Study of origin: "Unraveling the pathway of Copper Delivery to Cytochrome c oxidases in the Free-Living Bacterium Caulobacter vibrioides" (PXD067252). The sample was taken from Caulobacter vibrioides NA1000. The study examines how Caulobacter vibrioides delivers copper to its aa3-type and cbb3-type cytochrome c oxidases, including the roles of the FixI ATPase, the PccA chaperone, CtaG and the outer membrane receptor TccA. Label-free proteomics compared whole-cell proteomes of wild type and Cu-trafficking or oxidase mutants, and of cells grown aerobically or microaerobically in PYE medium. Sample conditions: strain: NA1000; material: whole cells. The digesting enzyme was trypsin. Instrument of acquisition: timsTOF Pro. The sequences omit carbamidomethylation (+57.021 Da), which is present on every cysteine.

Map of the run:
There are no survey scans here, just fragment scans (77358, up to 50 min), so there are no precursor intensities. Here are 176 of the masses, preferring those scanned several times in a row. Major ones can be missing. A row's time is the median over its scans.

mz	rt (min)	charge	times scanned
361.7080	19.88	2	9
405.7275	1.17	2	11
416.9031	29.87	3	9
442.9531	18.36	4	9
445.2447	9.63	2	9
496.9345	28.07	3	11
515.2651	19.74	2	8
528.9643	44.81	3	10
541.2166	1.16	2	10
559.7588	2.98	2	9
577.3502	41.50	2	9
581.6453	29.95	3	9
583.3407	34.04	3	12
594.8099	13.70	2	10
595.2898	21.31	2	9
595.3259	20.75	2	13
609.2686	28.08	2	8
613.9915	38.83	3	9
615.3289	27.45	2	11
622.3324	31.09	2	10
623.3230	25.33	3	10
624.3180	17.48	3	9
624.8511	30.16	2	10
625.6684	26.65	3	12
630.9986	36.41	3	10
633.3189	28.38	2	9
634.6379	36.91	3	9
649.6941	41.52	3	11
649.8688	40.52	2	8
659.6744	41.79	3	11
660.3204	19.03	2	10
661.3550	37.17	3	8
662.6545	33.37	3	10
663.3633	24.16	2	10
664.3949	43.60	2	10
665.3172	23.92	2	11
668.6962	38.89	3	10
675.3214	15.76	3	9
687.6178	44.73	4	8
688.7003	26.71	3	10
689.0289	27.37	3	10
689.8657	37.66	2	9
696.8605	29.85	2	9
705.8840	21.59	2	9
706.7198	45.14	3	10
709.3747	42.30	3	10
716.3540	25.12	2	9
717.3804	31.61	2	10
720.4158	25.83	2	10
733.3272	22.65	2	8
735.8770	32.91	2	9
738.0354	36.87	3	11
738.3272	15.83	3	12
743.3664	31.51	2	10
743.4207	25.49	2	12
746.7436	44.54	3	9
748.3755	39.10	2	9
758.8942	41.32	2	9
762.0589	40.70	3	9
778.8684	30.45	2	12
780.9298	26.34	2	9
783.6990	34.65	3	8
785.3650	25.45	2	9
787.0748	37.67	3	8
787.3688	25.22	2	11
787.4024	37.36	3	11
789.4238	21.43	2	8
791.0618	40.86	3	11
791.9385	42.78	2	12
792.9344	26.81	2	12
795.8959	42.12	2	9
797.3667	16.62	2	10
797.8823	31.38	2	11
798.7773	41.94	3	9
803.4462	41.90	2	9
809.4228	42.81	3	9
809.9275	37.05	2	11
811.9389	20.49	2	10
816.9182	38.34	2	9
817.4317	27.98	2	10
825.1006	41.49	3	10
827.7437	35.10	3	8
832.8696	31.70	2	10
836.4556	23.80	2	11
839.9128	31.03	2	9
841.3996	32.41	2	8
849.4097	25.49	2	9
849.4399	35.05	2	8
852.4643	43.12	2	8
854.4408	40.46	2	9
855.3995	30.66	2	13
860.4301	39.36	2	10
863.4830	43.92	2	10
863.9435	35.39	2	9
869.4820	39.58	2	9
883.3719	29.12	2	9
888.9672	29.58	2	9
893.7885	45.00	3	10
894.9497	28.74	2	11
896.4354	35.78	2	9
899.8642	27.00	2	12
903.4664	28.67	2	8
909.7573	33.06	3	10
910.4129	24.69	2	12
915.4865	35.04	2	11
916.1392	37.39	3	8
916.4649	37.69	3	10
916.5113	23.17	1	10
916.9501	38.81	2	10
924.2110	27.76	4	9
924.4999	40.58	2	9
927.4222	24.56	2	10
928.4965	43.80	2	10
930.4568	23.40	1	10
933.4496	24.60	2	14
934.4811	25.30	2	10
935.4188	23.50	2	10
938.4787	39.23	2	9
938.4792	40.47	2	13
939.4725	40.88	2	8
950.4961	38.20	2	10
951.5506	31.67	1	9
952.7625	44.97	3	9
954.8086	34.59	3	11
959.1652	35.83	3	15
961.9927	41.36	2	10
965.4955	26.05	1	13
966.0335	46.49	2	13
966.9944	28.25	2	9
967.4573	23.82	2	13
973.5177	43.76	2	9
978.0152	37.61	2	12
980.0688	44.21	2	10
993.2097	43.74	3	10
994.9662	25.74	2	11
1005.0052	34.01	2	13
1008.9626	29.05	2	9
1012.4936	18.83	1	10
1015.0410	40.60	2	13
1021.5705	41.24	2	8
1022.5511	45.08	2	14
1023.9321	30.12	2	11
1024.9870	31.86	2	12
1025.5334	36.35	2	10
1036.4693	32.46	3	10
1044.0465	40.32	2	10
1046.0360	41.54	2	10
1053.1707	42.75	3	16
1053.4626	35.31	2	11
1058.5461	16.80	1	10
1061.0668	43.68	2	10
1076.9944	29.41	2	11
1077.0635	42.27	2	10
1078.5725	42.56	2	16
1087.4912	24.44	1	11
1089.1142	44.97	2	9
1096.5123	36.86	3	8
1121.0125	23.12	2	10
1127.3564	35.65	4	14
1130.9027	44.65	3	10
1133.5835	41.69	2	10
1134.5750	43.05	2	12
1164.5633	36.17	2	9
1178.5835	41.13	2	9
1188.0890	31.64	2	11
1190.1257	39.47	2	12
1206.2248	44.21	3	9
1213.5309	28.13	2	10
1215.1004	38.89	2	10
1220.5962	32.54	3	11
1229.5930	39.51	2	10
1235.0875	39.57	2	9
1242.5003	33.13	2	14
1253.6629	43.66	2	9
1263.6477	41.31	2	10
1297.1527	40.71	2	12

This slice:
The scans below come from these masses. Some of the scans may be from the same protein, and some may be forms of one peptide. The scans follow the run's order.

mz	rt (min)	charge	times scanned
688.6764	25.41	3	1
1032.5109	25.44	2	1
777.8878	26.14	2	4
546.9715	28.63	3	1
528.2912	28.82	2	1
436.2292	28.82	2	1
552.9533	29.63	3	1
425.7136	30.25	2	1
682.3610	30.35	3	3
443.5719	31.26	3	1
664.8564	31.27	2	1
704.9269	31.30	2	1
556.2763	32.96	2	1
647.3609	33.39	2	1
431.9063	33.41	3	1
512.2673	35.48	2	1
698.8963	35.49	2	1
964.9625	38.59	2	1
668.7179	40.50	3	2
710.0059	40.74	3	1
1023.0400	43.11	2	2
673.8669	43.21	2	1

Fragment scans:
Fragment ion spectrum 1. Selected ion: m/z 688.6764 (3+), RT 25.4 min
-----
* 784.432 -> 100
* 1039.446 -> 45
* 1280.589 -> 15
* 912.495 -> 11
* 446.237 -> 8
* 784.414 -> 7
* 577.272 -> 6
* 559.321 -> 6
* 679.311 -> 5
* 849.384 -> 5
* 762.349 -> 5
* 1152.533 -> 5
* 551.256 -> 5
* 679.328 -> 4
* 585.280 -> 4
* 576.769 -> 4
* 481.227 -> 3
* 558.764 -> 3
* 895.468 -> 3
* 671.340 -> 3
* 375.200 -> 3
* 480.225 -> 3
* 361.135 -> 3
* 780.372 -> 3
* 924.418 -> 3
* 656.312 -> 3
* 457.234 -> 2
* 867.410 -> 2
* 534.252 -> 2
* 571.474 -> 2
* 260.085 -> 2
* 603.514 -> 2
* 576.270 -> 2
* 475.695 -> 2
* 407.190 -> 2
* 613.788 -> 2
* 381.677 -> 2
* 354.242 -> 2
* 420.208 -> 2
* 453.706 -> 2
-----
Possible peptides: {"EAHAAAQTSGDLQPQLAEAR": "99%"}
From: Chromosome partition protein Smc (smc, B8GZ28)
Annotated peaks:
* 361.135 = internal-TSGD
* 375.200 = y3
* 381.677 = b8-H2O²⁺
* 446.237 = y4
* 453.706 = b10-H2O²⁺
* 480.225 = b5
* 551.256 = b6
* 559.321 = y5
* 576.769 = b12²⁺
* 679.311 = b7
* 762.349 = b8-H2O
* 780.372 = b8
* 784.432 = y7
* 849.384 = b9-H2O
* 895.468 = y8-NH3
* 912.495 = y8
* 924.418 = b10
* 1039.446 = b11
* 1152.533 = b12
* 1280.589 = b13

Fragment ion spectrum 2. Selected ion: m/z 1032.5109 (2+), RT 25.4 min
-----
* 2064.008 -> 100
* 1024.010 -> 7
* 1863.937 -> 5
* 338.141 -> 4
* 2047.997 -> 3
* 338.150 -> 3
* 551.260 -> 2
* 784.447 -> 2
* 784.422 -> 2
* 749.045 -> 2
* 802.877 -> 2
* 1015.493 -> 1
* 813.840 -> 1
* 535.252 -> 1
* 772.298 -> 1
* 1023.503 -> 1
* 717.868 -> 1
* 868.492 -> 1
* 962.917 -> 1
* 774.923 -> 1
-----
Possible peptides: {"EAHAAAQTSGDLQPQLAEAR": "60%"}
From: Chromosome partition protein Smc (smc, B8GZ28), if the peptide is right
Annotated peaks:
* 338.150 = b3
* 551.260 = b6
* 784.422 = y7
* 1023.503 = parent-H2O²⁺
* 1024.010 = parent-NH3²⁺
* 1863.937 = y18
* 2064.008 = parent

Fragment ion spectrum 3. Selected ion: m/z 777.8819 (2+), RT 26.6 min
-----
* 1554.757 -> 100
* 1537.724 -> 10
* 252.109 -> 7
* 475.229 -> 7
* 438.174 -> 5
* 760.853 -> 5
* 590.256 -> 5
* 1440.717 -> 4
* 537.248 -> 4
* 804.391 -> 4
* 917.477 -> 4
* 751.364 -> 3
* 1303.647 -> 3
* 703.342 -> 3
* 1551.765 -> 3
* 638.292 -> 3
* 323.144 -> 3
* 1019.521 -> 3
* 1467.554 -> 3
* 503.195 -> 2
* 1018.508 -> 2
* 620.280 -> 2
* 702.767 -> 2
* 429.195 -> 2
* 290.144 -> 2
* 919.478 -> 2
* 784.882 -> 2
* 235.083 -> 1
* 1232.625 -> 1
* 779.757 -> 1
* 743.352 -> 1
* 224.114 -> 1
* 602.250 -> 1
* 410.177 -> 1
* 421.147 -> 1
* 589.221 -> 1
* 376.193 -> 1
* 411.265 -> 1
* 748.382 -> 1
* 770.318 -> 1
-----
Possible peptides: {"NHADVTLTIDNADR": "99%"}
From: Chromosome partition protein Smc (smc, B8GZ28)
Annotated peaks:
* 224.114 = a2
* 235.083 = b2-NH3
* 252.109 = b2
* 290.144 = y2
* 323.144 = b3
* 376.193 = b7²⁺
* 421.147 = b4-NH3
* 438.174 = b4
* 475.229 = y4
* 537.248 = b5
* 590.256 = y5
* 620.280 = b6-H2O
* 638.292 = b6
* 703.342 = y6
* 751.364 = b7
* 804.391 = y7
* 917.477 = y8
* 1018.508 = y9
* 1232.625 = y11
* 1303.647 = y12
* 1440.717 = y13
* 1554.757 = parent

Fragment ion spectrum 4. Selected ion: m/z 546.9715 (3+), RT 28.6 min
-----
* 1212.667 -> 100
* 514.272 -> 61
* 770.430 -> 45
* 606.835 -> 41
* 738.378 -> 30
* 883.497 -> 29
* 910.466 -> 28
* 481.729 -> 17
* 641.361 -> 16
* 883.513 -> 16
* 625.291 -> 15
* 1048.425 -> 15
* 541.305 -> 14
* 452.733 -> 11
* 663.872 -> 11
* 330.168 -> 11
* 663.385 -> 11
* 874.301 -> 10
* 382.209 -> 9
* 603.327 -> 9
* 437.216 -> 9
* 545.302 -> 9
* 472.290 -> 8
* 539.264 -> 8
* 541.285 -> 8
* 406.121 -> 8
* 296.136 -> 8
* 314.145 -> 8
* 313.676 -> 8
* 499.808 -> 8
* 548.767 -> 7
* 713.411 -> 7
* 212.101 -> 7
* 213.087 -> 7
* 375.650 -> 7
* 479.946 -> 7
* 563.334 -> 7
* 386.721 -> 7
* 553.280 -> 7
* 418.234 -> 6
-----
Possible peptides: {"QGQISELIGAKPQNR": "90%"}
From: Chromosome partition protein Smc (smc, B8GZ28)
Annotated peaks:
* 296.136 = b3-H2O
* 314.145 = b3
* 330.168 = internal-ISE
* 514.272 = b5
* 541.285 = parent-NH3³⁺
* 603.327 = b12-NH3²⁺
* 606.835 = y11²⁺
* 625.291 = b6-H2O
* 663.385 = y12²⁺
* 713.411 = y6
* 738.378 = b7-H2O
* 770.430 = y7
* 883.513 = y8
* 1212.667 = y11

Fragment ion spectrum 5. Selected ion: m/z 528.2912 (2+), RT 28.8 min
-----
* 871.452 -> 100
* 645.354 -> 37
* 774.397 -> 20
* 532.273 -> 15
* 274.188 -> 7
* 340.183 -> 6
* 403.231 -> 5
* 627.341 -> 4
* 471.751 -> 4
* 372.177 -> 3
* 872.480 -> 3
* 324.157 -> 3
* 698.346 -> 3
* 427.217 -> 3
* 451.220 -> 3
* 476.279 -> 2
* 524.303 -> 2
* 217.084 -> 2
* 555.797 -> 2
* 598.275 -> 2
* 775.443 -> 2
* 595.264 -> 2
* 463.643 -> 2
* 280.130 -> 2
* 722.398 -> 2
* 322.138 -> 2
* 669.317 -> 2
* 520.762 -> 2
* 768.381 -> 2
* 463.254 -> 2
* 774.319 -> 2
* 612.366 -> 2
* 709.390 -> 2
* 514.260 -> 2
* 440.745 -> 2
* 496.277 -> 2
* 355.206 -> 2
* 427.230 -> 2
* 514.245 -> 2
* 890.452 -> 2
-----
Possible peptides: {"IAPELEEVR": "99%"}
From: Chromosome partition protein Smc (smc, B8GZ28)
Annotated peaks:
* 274.188 = y2
* 372.177 = internal-ELE
* 403.231 = y3
* 427.230 = y7-H2O²⁺
* 471.751 = y8²⁺
* 514.260 = y4-H2O
* 524.303 = b5
* 532.273 = y4
* 598.275 = internal-PELEE
* 627.341 = y5-H2O
* 645.354 = y5
* 774.397 = y6
* 871.452 = y7

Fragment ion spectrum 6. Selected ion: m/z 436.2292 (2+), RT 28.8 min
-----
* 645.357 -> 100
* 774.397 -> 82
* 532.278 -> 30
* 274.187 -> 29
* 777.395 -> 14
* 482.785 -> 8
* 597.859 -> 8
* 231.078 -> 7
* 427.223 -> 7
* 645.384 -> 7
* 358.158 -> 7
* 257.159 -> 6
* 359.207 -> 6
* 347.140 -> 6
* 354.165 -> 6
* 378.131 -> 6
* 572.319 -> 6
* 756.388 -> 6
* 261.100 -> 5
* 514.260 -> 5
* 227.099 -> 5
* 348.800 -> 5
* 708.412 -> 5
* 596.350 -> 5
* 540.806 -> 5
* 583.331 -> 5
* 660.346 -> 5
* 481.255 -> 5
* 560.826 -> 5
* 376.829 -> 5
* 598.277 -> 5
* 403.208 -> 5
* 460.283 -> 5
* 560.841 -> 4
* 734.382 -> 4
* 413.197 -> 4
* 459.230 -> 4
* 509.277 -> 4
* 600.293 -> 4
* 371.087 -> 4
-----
Relative to scan 5, the neutral mass is about 184.12 Da lighter. The peaks in common include that scan's y2, y4, y5 and y6.
Possible peptides: {"PELEEVR": "95%"}
From: Chromosome partition protein Smc (smc, B8GZ28)
Annotated peaks:
* 227.099 = b2
* 257.159 = y2-NH3
* 274.187 = y2
* 427.223 = parent-H2O²⁺
* 514.260 = y4-H2O
* 532.278 = y4
* 598.277 = b5
* 645.357 = y5
* 756.388 = y6-H2O
* 774.397 = y6

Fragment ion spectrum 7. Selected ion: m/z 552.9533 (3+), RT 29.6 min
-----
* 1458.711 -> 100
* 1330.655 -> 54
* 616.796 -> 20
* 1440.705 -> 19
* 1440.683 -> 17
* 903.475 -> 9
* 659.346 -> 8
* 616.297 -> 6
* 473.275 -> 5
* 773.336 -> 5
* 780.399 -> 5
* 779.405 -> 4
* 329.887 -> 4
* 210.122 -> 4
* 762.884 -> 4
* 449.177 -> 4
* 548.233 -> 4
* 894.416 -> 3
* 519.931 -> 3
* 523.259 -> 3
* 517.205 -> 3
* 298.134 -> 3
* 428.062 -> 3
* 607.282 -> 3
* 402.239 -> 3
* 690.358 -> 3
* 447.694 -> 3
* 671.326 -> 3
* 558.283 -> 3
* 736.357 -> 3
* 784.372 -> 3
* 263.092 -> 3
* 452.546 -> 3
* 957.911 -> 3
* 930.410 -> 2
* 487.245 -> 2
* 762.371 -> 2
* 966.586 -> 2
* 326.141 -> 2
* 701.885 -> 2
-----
Possible peptides: {"VVQVWRDDEGALNR": "99%"}
From: HTH tetR-type domain-containing protein (CCNA_00529, A0A0H3C4W5)
Annotated peaks:
* 402.239 = y3
* 473.275 = y4
* 519.931 = y13³⁺
* 523.259 = y9²⁺
* 607.282 = y10-H2O²⁺
* 616.297 = y10²⁺
* 659.346 = y6
* 779.405 = y13²⁺
* 1330.655 = y11
* 1440.705 = y12-H2O
* 1458.711 = y12

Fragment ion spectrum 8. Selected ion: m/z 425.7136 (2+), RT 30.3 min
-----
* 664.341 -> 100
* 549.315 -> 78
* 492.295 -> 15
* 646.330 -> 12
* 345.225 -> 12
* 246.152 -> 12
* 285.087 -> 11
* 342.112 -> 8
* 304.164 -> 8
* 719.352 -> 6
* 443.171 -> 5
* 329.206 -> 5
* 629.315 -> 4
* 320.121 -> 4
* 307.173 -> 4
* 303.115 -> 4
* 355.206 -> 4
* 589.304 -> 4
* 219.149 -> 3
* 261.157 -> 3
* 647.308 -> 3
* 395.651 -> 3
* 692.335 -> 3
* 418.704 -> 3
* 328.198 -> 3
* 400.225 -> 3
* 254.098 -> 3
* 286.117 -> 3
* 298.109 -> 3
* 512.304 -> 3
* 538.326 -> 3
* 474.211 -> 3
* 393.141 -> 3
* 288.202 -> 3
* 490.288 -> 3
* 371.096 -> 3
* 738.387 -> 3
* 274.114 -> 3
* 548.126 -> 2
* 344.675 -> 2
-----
Possible peptides: {"WDGFVAR": "99%"}
From: Chromosome partition protein Smc (smc, B8GZ28)
Annotated peaks:
* 304.164 = internal-GFV
* 328.198 = y3-NH3
* 345.225 = y3
* 492.295 = y4
* 549.315 = y5
* 646.330 = y6-H2O
* 664.341 = y6

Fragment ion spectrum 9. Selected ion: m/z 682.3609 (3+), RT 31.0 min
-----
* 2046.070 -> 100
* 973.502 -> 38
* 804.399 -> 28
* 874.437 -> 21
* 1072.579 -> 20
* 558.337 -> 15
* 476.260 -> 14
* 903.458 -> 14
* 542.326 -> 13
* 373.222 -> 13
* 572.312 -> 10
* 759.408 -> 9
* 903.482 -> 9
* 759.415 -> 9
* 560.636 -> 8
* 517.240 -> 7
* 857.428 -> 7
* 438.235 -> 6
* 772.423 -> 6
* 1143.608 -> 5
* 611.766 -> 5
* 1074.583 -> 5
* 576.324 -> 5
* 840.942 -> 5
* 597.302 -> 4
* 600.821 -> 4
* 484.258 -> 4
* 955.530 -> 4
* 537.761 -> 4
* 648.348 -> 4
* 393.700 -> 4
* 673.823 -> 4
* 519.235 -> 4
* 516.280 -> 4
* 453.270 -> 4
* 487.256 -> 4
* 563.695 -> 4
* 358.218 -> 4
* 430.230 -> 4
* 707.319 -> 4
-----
Possible peptides: {"DVQLLFADASTGANSPALVR": "60%"}
From: Chromosome partition protein Smc (smc, B8GZ28), if the peptide is right
Annotated peaks:
* 438.235 = b4-H2O
* 572.312 = y12²⁺
* 973.502 = b9
* 1072.579 = y11
* 1143.608 = y12

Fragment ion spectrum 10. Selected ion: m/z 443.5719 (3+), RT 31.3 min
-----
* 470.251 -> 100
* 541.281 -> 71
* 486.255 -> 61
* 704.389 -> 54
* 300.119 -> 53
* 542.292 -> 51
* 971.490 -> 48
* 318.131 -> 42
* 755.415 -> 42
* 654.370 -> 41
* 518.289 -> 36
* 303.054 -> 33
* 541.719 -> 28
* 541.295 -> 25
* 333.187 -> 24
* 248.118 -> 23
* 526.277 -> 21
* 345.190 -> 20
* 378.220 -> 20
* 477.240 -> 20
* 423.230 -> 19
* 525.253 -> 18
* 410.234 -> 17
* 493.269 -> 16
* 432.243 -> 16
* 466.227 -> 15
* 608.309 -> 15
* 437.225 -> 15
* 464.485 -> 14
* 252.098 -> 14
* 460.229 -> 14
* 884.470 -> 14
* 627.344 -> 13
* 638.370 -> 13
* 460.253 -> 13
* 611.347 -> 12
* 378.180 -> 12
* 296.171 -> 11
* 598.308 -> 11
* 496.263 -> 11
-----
Possible peptides: {"LMLSETLAHASR": "99%"}
From: MerR-family transcriptional regulator (CCNA_01840, A0A0H3C8X6)
Annotated peaks:
* 300.119 = internal-SET-H2O
* 318.131 = internal-SET
* 333.187 = y3
* 470.251 = y4
* 477.240 = y9-H2O²⁺
* 486.255 = y9²⁺
* 541.281 = y5
* 608.309 = y11²⁺
* 654.370 = y6
* 755.415 = y7
* 884.470 = y8
* 971.490 = y9

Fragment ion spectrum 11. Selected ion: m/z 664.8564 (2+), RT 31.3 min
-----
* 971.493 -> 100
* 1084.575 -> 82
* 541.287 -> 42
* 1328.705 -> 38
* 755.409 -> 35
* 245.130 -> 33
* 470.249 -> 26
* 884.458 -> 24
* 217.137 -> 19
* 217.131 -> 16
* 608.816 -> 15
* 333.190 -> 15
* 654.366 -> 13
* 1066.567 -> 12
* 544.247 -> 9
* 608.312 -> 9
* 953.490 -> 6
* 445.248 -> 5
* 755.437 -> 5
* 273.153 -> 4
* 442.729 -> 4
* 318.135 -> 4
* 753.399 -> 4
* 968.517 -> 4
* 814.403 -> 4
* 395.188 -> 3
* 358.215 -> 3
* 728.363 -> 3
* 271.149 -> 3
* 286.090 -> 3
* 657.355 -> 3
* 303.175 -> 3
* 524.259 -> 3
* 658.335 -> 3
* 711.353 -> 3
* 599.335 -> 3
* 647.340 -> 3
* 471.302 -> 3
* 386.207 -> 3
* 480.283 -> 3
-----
Same neutral mass as scan 10, at another charge and at about the same time. Recurring here: that scan's y3, y4, y5, y6, y7, y8, y9 and y11²⁺.
Possible peptides: {"LMLSETLAHASR": "99%"}
From: MerR-family transcriptional regulator (CCNA_01840, A0A0H3C8X6)
Annotated peaks:
* 217.137 = a2
* 245.130 = b2
* 333.190 = y3
* 358.215 = b3
* 442.729 = y8²⁺
* 445.248 = b4
* 470.249 = y4
* 524.259 = y5-NH3
* 541.287 = y5
* 608.312 = y11²⁺
* 654.366 = y6
* 755.409 = y7
* 884.458 = y8
* 953.490 = y9-H2O
* 971.493 = y9
* 1066.567 = y10-H2O
* 1084.575 = y10
* 1328.705 = parent

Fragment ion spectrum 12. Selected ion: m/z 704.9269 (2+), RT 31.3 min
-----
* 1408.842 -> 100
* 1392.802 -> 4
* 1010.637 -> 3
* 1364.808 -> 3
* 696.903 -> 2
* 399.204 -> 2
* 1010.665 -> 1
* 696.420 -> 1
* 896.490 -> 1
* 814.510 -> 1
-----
Possible peptides: {"NQRPVTAQILLR": "60%"}
From: MerR-family transcriptional regulator (CCNA_01840, A0A0H3C8X6), if the peptide is right
Annotated peaks:
* 399.204 = b3
* 696.420 = parent-NH3²⁺
* 814.510 = y7
* 1010.637 = y9
* 1408.842 = parent

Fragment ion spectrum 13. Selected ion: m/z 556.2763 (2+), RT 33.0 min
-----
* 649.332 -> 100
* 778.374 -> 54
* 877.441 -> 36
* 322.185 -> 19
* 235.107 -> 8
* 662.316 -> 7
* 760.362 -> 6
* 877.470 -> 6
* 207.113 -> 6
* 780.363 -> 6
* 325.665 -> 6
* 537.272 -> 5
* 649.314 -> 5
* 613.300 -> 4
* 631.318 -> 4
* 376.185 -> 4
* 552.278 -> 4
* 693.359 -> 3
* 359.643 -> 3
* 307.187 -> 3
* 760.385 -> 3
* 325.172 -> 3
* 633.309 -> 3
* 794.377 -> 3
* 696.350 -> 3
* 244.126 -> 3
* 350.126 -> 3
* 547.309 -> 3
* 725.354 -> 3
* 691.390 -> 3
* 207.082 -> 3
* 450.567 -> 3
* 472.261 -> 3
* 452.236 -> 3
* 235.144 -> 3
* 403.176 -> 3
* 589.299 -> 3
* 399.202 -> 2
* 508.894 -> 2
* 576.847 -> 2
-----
Possible peptides: {"SFVEPTEFR": "99%"}
From: Chromosome partition protein Smc (smc, B8GZ28)
Annotated peaks:
* 207.113 = a2
* 235.107 = b2
* 322.185 = y2
* 325.172 = y5²⁺
* 376.185 = internal-FVE
* 552.278 = y4
* 631.318 = y5-H2O
* 649.332 = y5
* 760.362 = y6-H2O
* 778.374 = y6
* 877.441 = y7

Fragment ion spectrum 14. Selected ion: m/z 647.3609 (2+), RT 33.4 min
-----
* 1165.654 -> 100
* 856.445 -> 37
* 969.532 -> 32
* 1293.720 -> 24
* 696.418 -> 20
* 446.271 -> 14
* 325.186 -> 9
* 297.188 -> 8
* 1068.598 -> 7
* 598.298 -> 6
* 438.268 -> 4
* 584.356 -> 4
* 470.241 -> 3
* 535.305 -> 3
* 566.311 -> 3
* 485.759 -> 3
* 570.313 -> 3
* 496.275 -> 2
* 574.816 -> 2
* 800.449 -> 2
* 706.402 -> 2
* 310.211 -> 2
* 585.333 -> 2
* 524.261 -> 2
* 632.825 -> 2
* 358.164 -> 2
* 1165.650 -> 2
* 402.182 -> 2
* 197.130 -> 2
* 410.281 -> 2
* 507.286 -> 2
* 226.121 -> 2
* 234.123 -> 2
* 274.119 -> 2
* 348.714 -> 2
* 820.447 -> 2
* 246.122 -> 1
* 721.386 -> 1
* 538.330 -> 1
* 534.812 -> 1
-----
Possible peptides: {"GAPVICIHGLTR": "99%"}
From: 2-hydroxy-6-oxo-6-phenylhexa-2,4-dienoate hydrolase (CCNA_03749, A0A0H3CDX7)
Annotated peaks:
* 197.130 = internal-PV
* 226.121 = b3
* 274.119 = internal-IC
* 310.211 = internal-PVI
* 325.186 = b4
* 348.714 = y6²⁺
* 438.268 = b5
* 446.271 = y4
* 470.241 = internal-PVIC
* 524.261 = internal-ICIH
* 534.812 = y9²⁺
* 566.311 = y5-NH3
* 574.816 = y10-NH3²⁺
* 598.298 = b6
* 696.418 = y6
* 856.445 = y7
* 969.532 = y8
* 1068.598 = y9
* 1165.650 = y10

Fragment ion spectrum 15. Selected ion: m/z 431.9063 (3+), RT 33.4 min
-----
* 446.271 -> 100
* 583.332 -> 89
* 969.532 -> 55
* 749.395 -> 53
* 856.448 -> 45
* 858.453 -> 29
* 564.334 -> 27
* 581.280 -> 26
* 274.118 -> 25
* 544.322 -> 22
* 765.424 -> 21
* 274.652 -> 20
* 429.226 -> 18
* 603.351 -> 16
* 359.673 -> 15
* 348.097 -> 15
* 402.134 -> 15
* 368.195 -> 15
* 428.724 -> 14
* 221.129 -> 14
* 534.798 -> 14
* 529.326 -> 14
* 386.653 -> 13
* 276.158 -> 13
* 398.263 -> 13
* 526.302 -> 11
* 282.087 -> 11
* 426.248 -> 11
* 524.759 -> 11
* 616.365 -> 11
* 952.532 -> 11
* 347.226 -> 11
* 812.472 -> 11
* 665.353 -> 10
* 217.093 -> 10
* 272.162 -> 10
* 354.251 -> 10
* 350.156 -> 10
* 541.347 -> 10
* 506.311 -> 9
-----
Same neutral mass as scan 14, at another charge and at about the same time. The peaks in common include that scan's y4, y7 and y8.
Possible peptides: {"GAPVICIHGLTR": "90%"}
From: 2-hydroxy-6-oxo-6-phenylhexa-2,4-dienoate hydrolase (CCNA_03749, A0A0H3CDX7)
Annotated peaks:
* 272.162 = internal-GLT
* 428.724 = y7²⁺
* 446.271 = y4
* 534.798 = y9²⁺
* 583.332 = y5
* 856.448 = y7
* 969.532 = y8

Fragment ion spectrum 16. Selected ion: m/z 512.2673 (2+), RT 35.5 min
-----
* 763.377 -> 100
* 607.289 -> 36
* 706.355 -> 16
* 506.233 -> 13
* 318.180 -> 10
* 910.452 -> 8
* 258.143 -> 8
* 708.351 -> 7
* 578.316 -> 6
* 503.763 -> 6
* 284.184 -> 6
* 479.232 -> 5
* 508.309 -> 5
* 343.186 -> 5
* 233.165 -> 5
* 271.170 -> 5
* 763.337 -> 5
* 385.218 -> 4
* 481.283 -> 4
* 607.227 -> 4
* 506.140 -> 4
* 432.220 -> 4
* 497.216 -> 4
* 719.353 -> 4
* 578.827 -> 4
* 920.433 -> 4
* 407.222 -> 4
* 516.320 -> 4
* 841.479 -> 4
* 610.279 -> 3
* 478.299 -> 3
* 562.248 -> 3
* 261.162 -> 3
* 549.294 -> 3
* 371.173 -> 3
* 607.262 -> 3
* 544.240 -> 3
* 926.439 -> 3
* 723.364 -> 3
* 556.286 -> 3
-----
Possible peptides: {"LFGVTMAER": "99%"}
From: Chromosome partition protein Smc (smc, B8GZ28)
Annotated peaks:
* 233.165 = a2
* 258.143 = internal-GVT
* 261.162 = b2
* 318.180 = b3
* 503.763 = parent-NH3²⁺
* 506.233 = y4
* 607.289 = y5
* 706.355 = y6
* 763.377 = y7
* 910.452 = y8

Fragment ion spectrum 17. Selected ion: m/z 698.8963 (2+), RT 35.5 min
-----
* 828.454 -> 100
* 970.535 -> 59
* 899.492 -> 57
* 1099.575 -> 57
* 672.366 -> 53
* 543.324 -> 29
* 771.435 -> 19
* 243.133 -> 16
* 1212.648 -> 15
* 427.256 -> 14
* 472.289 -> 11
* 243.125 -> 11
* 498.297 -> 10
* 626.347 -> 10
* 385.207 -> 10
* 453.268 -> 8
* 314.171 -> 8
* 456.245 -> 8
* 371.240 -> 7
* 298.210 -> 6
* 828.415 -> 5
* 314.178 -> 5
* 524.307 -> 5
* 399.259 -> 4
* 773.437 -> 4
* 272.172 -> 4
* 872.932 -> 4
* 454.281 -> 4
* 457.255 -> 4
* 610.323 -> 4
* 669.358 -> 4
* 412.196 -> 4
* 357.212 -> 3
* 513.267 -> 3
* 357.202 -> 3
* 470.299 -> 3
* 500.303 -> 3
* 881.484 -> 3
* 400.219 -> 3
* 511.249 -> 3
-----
Possible peptides: {"AILEAAGVEATVPR": "99%"}
From: HTH tetR-type domain-containing protein (CCNA_00529, A0A0H3C4W5)
Annotated peaks:
* 243.133 = internal-LE
* 272.172 = y2
* 298.210 = b3
* 314.171 = internal-LEA
* 371.240 = y3
* 385.207 = internal-LEAA
* 399.259 = a4
* 427.256 = b4
* 454.281 = y4-H2O
* 470.299 = a5
* 472.289 = y4
* 498.297 = b5
* 543.324 = y5
* 626.347 = b7
* 672.366 = y6
* 771.435 = y7
* 828.454 = y8
* 881.484 = y9-H2O
* 899.492 = y9
* 970.535 = y10
* 1099.575 = y11
* 1212.648 = y12

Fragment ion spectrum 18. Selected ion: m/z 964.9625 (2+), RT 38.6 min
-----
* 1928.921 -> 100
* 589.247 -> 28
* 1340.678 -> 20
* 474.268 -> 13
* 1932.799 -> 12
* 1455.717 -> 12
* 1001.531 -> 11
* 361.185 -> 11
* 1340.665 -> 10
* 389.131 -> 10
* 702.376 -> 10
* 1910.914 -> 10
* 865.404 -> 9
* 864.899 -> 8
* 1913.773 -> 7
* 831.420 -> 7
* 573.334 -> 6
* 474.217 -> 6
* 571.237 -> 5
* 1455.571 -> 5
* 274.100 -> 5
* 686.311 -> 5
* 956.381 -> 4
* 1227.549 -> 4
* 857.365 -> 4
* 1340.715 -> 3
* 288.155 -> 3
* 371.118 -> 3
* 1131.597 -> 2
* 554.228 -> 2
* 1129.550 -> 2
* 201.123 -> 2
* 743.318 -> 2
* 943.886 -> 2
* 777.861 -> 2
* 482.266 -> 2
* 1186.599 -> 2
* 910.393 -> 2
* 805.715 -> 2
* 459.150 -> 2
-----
Possible peptides: {"SLSADDPGGGAGLEEVLADR": "99%"}
From: MerR-family transcriptional regulator (CCNA_01840, A0A0H3C8X6)
Annotated peaks:
* 201.123 = b2
* 288.155 = b3
* 361.185 = y3
* 389.131 = internal-SADD
* 474.217 = b5
* 474.268 = y4
* 571.237 = b6-H2O
* 573.334 = y5
* 589.247 = b6
* 686.311 = b7
* 702.376 = y6
* 743.318 = b8
* 831.420 = y7
* 857.365 = b10
* 864.899 = y18²⁺
* 865.404 = y18²⁺+i
* 910.393 = b11-H2O
* 1001.531 = y9
* 1186.599 = y12
* 1227.549 = b14
* 1340.678 = y14
* 1455.717 = y15
* 1928.921 = parent

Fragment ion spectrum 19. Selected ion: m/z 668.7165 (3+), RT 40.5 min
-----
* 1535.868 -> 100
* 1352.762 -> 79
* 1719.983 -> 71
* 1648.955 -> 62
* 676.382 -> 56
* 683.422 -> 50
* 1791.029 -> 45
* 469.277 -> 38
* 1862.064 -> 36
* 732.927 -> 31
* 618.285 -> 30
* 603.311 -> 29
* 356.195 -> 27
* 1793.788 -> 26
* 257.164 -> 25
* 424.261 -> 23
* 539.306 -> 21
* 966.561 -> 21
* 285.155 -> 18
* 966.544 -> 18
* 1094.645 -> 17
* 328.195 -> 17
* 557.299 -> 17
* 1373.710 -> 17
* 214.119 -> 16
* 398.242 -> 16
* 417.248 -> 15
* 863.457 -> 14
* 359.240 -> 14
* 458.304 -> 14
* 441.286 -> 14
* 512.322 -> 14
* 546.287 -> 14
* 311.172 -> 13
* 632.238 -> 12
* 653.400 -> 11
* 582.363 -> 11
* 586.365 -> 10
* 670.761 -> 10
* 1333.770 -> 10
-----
Possible peptides: {"AAAAALALAADKPWPQVALR": "99%"}
From: HTH tetR-type domain-containing protein (CCNA_00529, A0A0H3C4W5)
Annotated peaks:
* 214.119 = b3
* 285.155 = b4
* 356.195 = b5
* 359.240 = y3
* 441.286 = y4-NH3
* 458.304 = y4
* 469.277 = b6
* 539.306 = y9-NH3²⁺
* 586.365 = y5
* 653.400 = b8
* 676.382 = y12²⁺
* 683.422 = y6
* 732.927 = y13²⁺
* 966.544 = y8
* 1094.645 = y9
* 1535.868 = y14
* 1648.955 = y15
* 1719.983 = y16
* 1791.029 = y17
* 1862.064 = y18

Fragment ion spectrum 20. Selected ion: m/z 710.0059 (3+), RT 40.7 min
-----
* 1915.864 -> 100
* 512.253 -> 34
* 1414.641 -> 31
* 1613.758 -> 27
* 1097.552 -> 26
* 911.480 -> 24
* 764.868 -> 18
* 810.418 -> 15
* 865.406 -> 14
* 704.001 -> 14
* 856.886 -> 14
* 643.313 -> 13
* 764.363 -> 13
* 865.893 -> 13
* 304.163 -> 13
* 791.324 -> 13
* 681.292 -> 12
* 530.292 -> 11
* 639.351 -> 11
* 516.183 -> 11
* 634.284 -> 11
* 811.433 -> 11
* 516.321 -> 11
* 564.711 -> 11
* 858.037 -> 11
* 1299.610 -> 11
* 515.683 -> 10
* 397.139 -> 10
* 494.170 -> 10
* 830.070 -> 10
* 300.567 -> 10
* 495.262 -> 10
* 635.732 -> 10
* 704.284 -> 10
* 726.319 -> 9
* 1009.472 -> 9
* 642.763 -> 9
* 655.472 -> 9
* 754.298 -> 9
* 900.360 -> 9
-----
Possible peptides: {"LVWDSLDSDWTGQLHAER": "99%"}
From: Enoyl-CoA hydratase (CCNA_01927, A0A0H3C7R8)
Annotated peaks:
* 304.163 = y2
* 512.253 = y4
* 704.001 = parent-H2O³⁺
* 764.363 = y13²⁺
* 764.868 = y13²⁺+i
* 810.418 = y7
* 856.886 = y15-NH3²⁺
* 865.406 = y15²⁺
* 911.480 = y8
* 1097.552 = y9
* 1299.610 = y11
* 1414.641 = y12
* 1915.864 = y16

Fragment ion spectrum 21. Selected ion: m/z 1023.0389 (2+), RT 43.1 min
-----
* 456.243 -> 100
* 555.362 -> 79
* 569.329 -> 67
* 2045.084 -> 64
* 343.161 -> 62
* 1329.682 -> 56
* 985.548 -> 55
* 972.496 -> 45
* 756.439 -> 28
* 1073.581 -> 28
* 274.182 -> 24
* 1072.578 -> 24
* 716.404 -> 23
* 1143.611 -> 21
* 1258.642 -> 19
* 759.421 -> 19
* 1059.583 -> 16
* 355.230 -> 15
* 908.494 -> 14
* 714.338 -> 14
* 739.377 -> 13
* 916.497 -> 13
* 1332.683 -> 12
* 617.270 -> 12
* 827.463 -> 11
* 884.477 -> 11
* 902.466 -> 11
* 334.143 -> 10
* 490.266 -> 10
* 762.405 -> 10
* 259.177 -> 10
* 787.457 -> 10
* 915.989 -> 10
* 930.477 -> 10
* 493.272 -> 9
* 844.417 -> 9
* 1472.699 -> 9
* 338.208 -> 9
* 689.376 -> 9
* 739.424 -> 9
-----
Possible peptides: {"DVQLLFADASTGANSPALVR": "99%"}
From: Chromosome partition protein Smc (smc, B8GZ28)
Annotated peaks:
* 274.182 = y2
* 334.143 = internal-FAD
* 343.161 = b3
* 456.243 = b4
* 493.272 = y10²⁺
* 555.362 = y5
* 569.329 = b5
* 716.404 = b6
* 739.424 = y7-NH3
* 756.439 = y7
* 827.463 = y8
* 902.466 = b8
* 915.989 = y18²⁺
* 916.497 = y18²⁺+i
* 985.548 = y10
* 1072.578 = y11
* 1073.581 = y11+i
* 1143.611 = y12
* 1258.642 = y13
* 1329.682 = y14
* 1472.699 = b15-H2O

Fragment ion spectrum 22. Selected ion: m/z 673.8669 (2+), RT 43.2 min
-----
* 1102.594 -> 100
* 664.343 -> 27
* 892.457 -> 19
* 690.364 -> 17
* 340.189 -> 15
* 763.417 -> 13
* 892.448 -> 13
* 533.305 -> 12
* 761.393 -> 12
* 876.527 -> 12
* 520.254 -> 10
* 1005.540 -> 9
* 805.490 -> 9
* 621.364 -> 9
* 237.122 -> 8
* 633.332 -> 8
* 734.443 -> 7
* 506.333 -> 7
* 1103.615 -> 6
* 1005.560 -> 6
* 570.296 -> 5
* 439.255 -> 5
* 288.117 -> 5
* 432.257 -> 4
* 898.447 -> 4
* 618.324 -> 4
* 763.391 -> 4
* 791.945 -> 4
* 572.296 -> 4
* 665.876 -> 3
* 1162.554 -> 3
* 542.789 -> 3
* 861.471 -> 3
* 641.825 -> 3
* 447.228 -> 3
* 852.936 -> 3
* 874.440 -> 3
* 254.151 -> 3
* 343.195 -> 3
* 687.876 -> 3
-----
Possible peptides: {"IMPLEVMTGSLR": "99%"}
From: MerR-family transcriptional regulator (CCNA_01840, A0A0H3C8X6)
Annotated peaks:
* 340.189 = internal-PLE
* 432.257 = y4
* 439.255 = internal-PLEV
* 533.305 = y5
* 570.296 = internal-PLEVM
* 664.343 = y6
* 763.417 = y7
* 874.440 = y8-H2O
* 892.457 = y8
* 1005.540 = y9
* 1102.594 = y10

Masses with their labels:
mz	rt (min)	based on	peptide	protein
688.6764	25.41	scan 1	EAHAAAQTSGDLQPQLAEAR	smc
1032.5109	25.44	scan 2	EAHAAAQTSGDLQPQLAEAR (uncertain)	smc, if the peptide is right
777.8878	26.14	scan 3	NHADVTLTIDNADR	smc
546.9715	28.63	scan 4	QGQISELIGAKPQNR	smc
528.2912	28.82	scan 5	IAPELEEVR	smc
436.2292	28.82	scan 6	PELEEVR	smc
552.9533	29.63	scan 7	VVQVWRDDEGALNR	HTH tetR-type domain-containing protein (A0A0H3C4W5)
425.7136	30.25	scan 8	WDGFVAR	smc
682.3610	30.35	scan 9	DVQLLFADASTGANSPALVR (uncertain)	smc, if the peptide is right
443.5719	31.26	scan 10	LMLSETLAHASR	MerR-family transcriptional regulator (A0A0H3C8X6)
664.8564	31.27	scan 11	LMLSETLAHASR	MerR-family transcriptional regulator (A0A0H3C8X6)
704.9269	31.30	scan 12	NQRPVTAQILLR (uncertain)	MerR-family transcriptional regulator (A0A0H3C8X6), if the peptide is right
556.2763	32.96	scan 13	SFVEPTEFR	smc
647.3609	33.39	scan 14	GAPVICIHGLTR	2-hydroxy-6-oxo-6-phenylhexa-2,4-dienoate hydrolase (A0A0H3CDX7)
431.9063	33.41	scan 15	GAPVICIHGLTR	2-hydroxy-6-oxo-6-phenylhexa-2,4-dienoate hydrolase (A0A0H3CDX7)
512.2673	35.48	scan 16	LFGVTMAER	smc
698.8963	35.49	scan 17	AILEAAGVEATVPR	HTH tetR-type domain-containing protein (A0A0H3C4W5)
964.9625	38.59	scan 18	SLSADDPGGGAGLEEVLADR	MerR-family transcriptional regulator (A0A0H3C8X6)
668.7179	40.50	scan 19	AAAAALALAADKPWPQVALR	HTH tetR-type domain-containing protein (A0A0H3C4W5)
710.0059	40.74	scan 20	LVWDSLDSDWTGQLHAER	Enoyl-CoA hydratase (A0A0H3C7R8)
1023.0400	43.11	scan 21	DVQLLFADASTGANSPALVR	smc
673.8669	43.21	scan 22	IMPLEVMTGSLR	MerR-family transcriptional regulator (A0A0H3C8X6)

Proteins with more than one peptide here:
- Scans 1, 3, 4, 5, 6, 8, 13, 16 and 21: 9 peptides of Chromosome partition protein Smc (smc, B8GZ28). These scans cover residues 13-21, 76-89, 126-160, 345-353, 610-616, 729-748 and 1120-1128 of its 1147 residues. Scans 2 and 9 may belong here too.
- Scans 7, 17 and 19: 3 peptides of HTH tetR-type domain-containing protein (CCNA_00529, A0A0H3C4W5). These scans cover residues 9-28, 118-131 and 142-155 of its 178 residues.
- Scans 10, 11, 18 and 22: 3 peptides of MerR-family transcriptional regulator (CCNA_01840, A0A0H3C8X6). These scans cover residues 72-91, 205-216 and 225-236 of its 480 residues. Scan 12 may belong here too.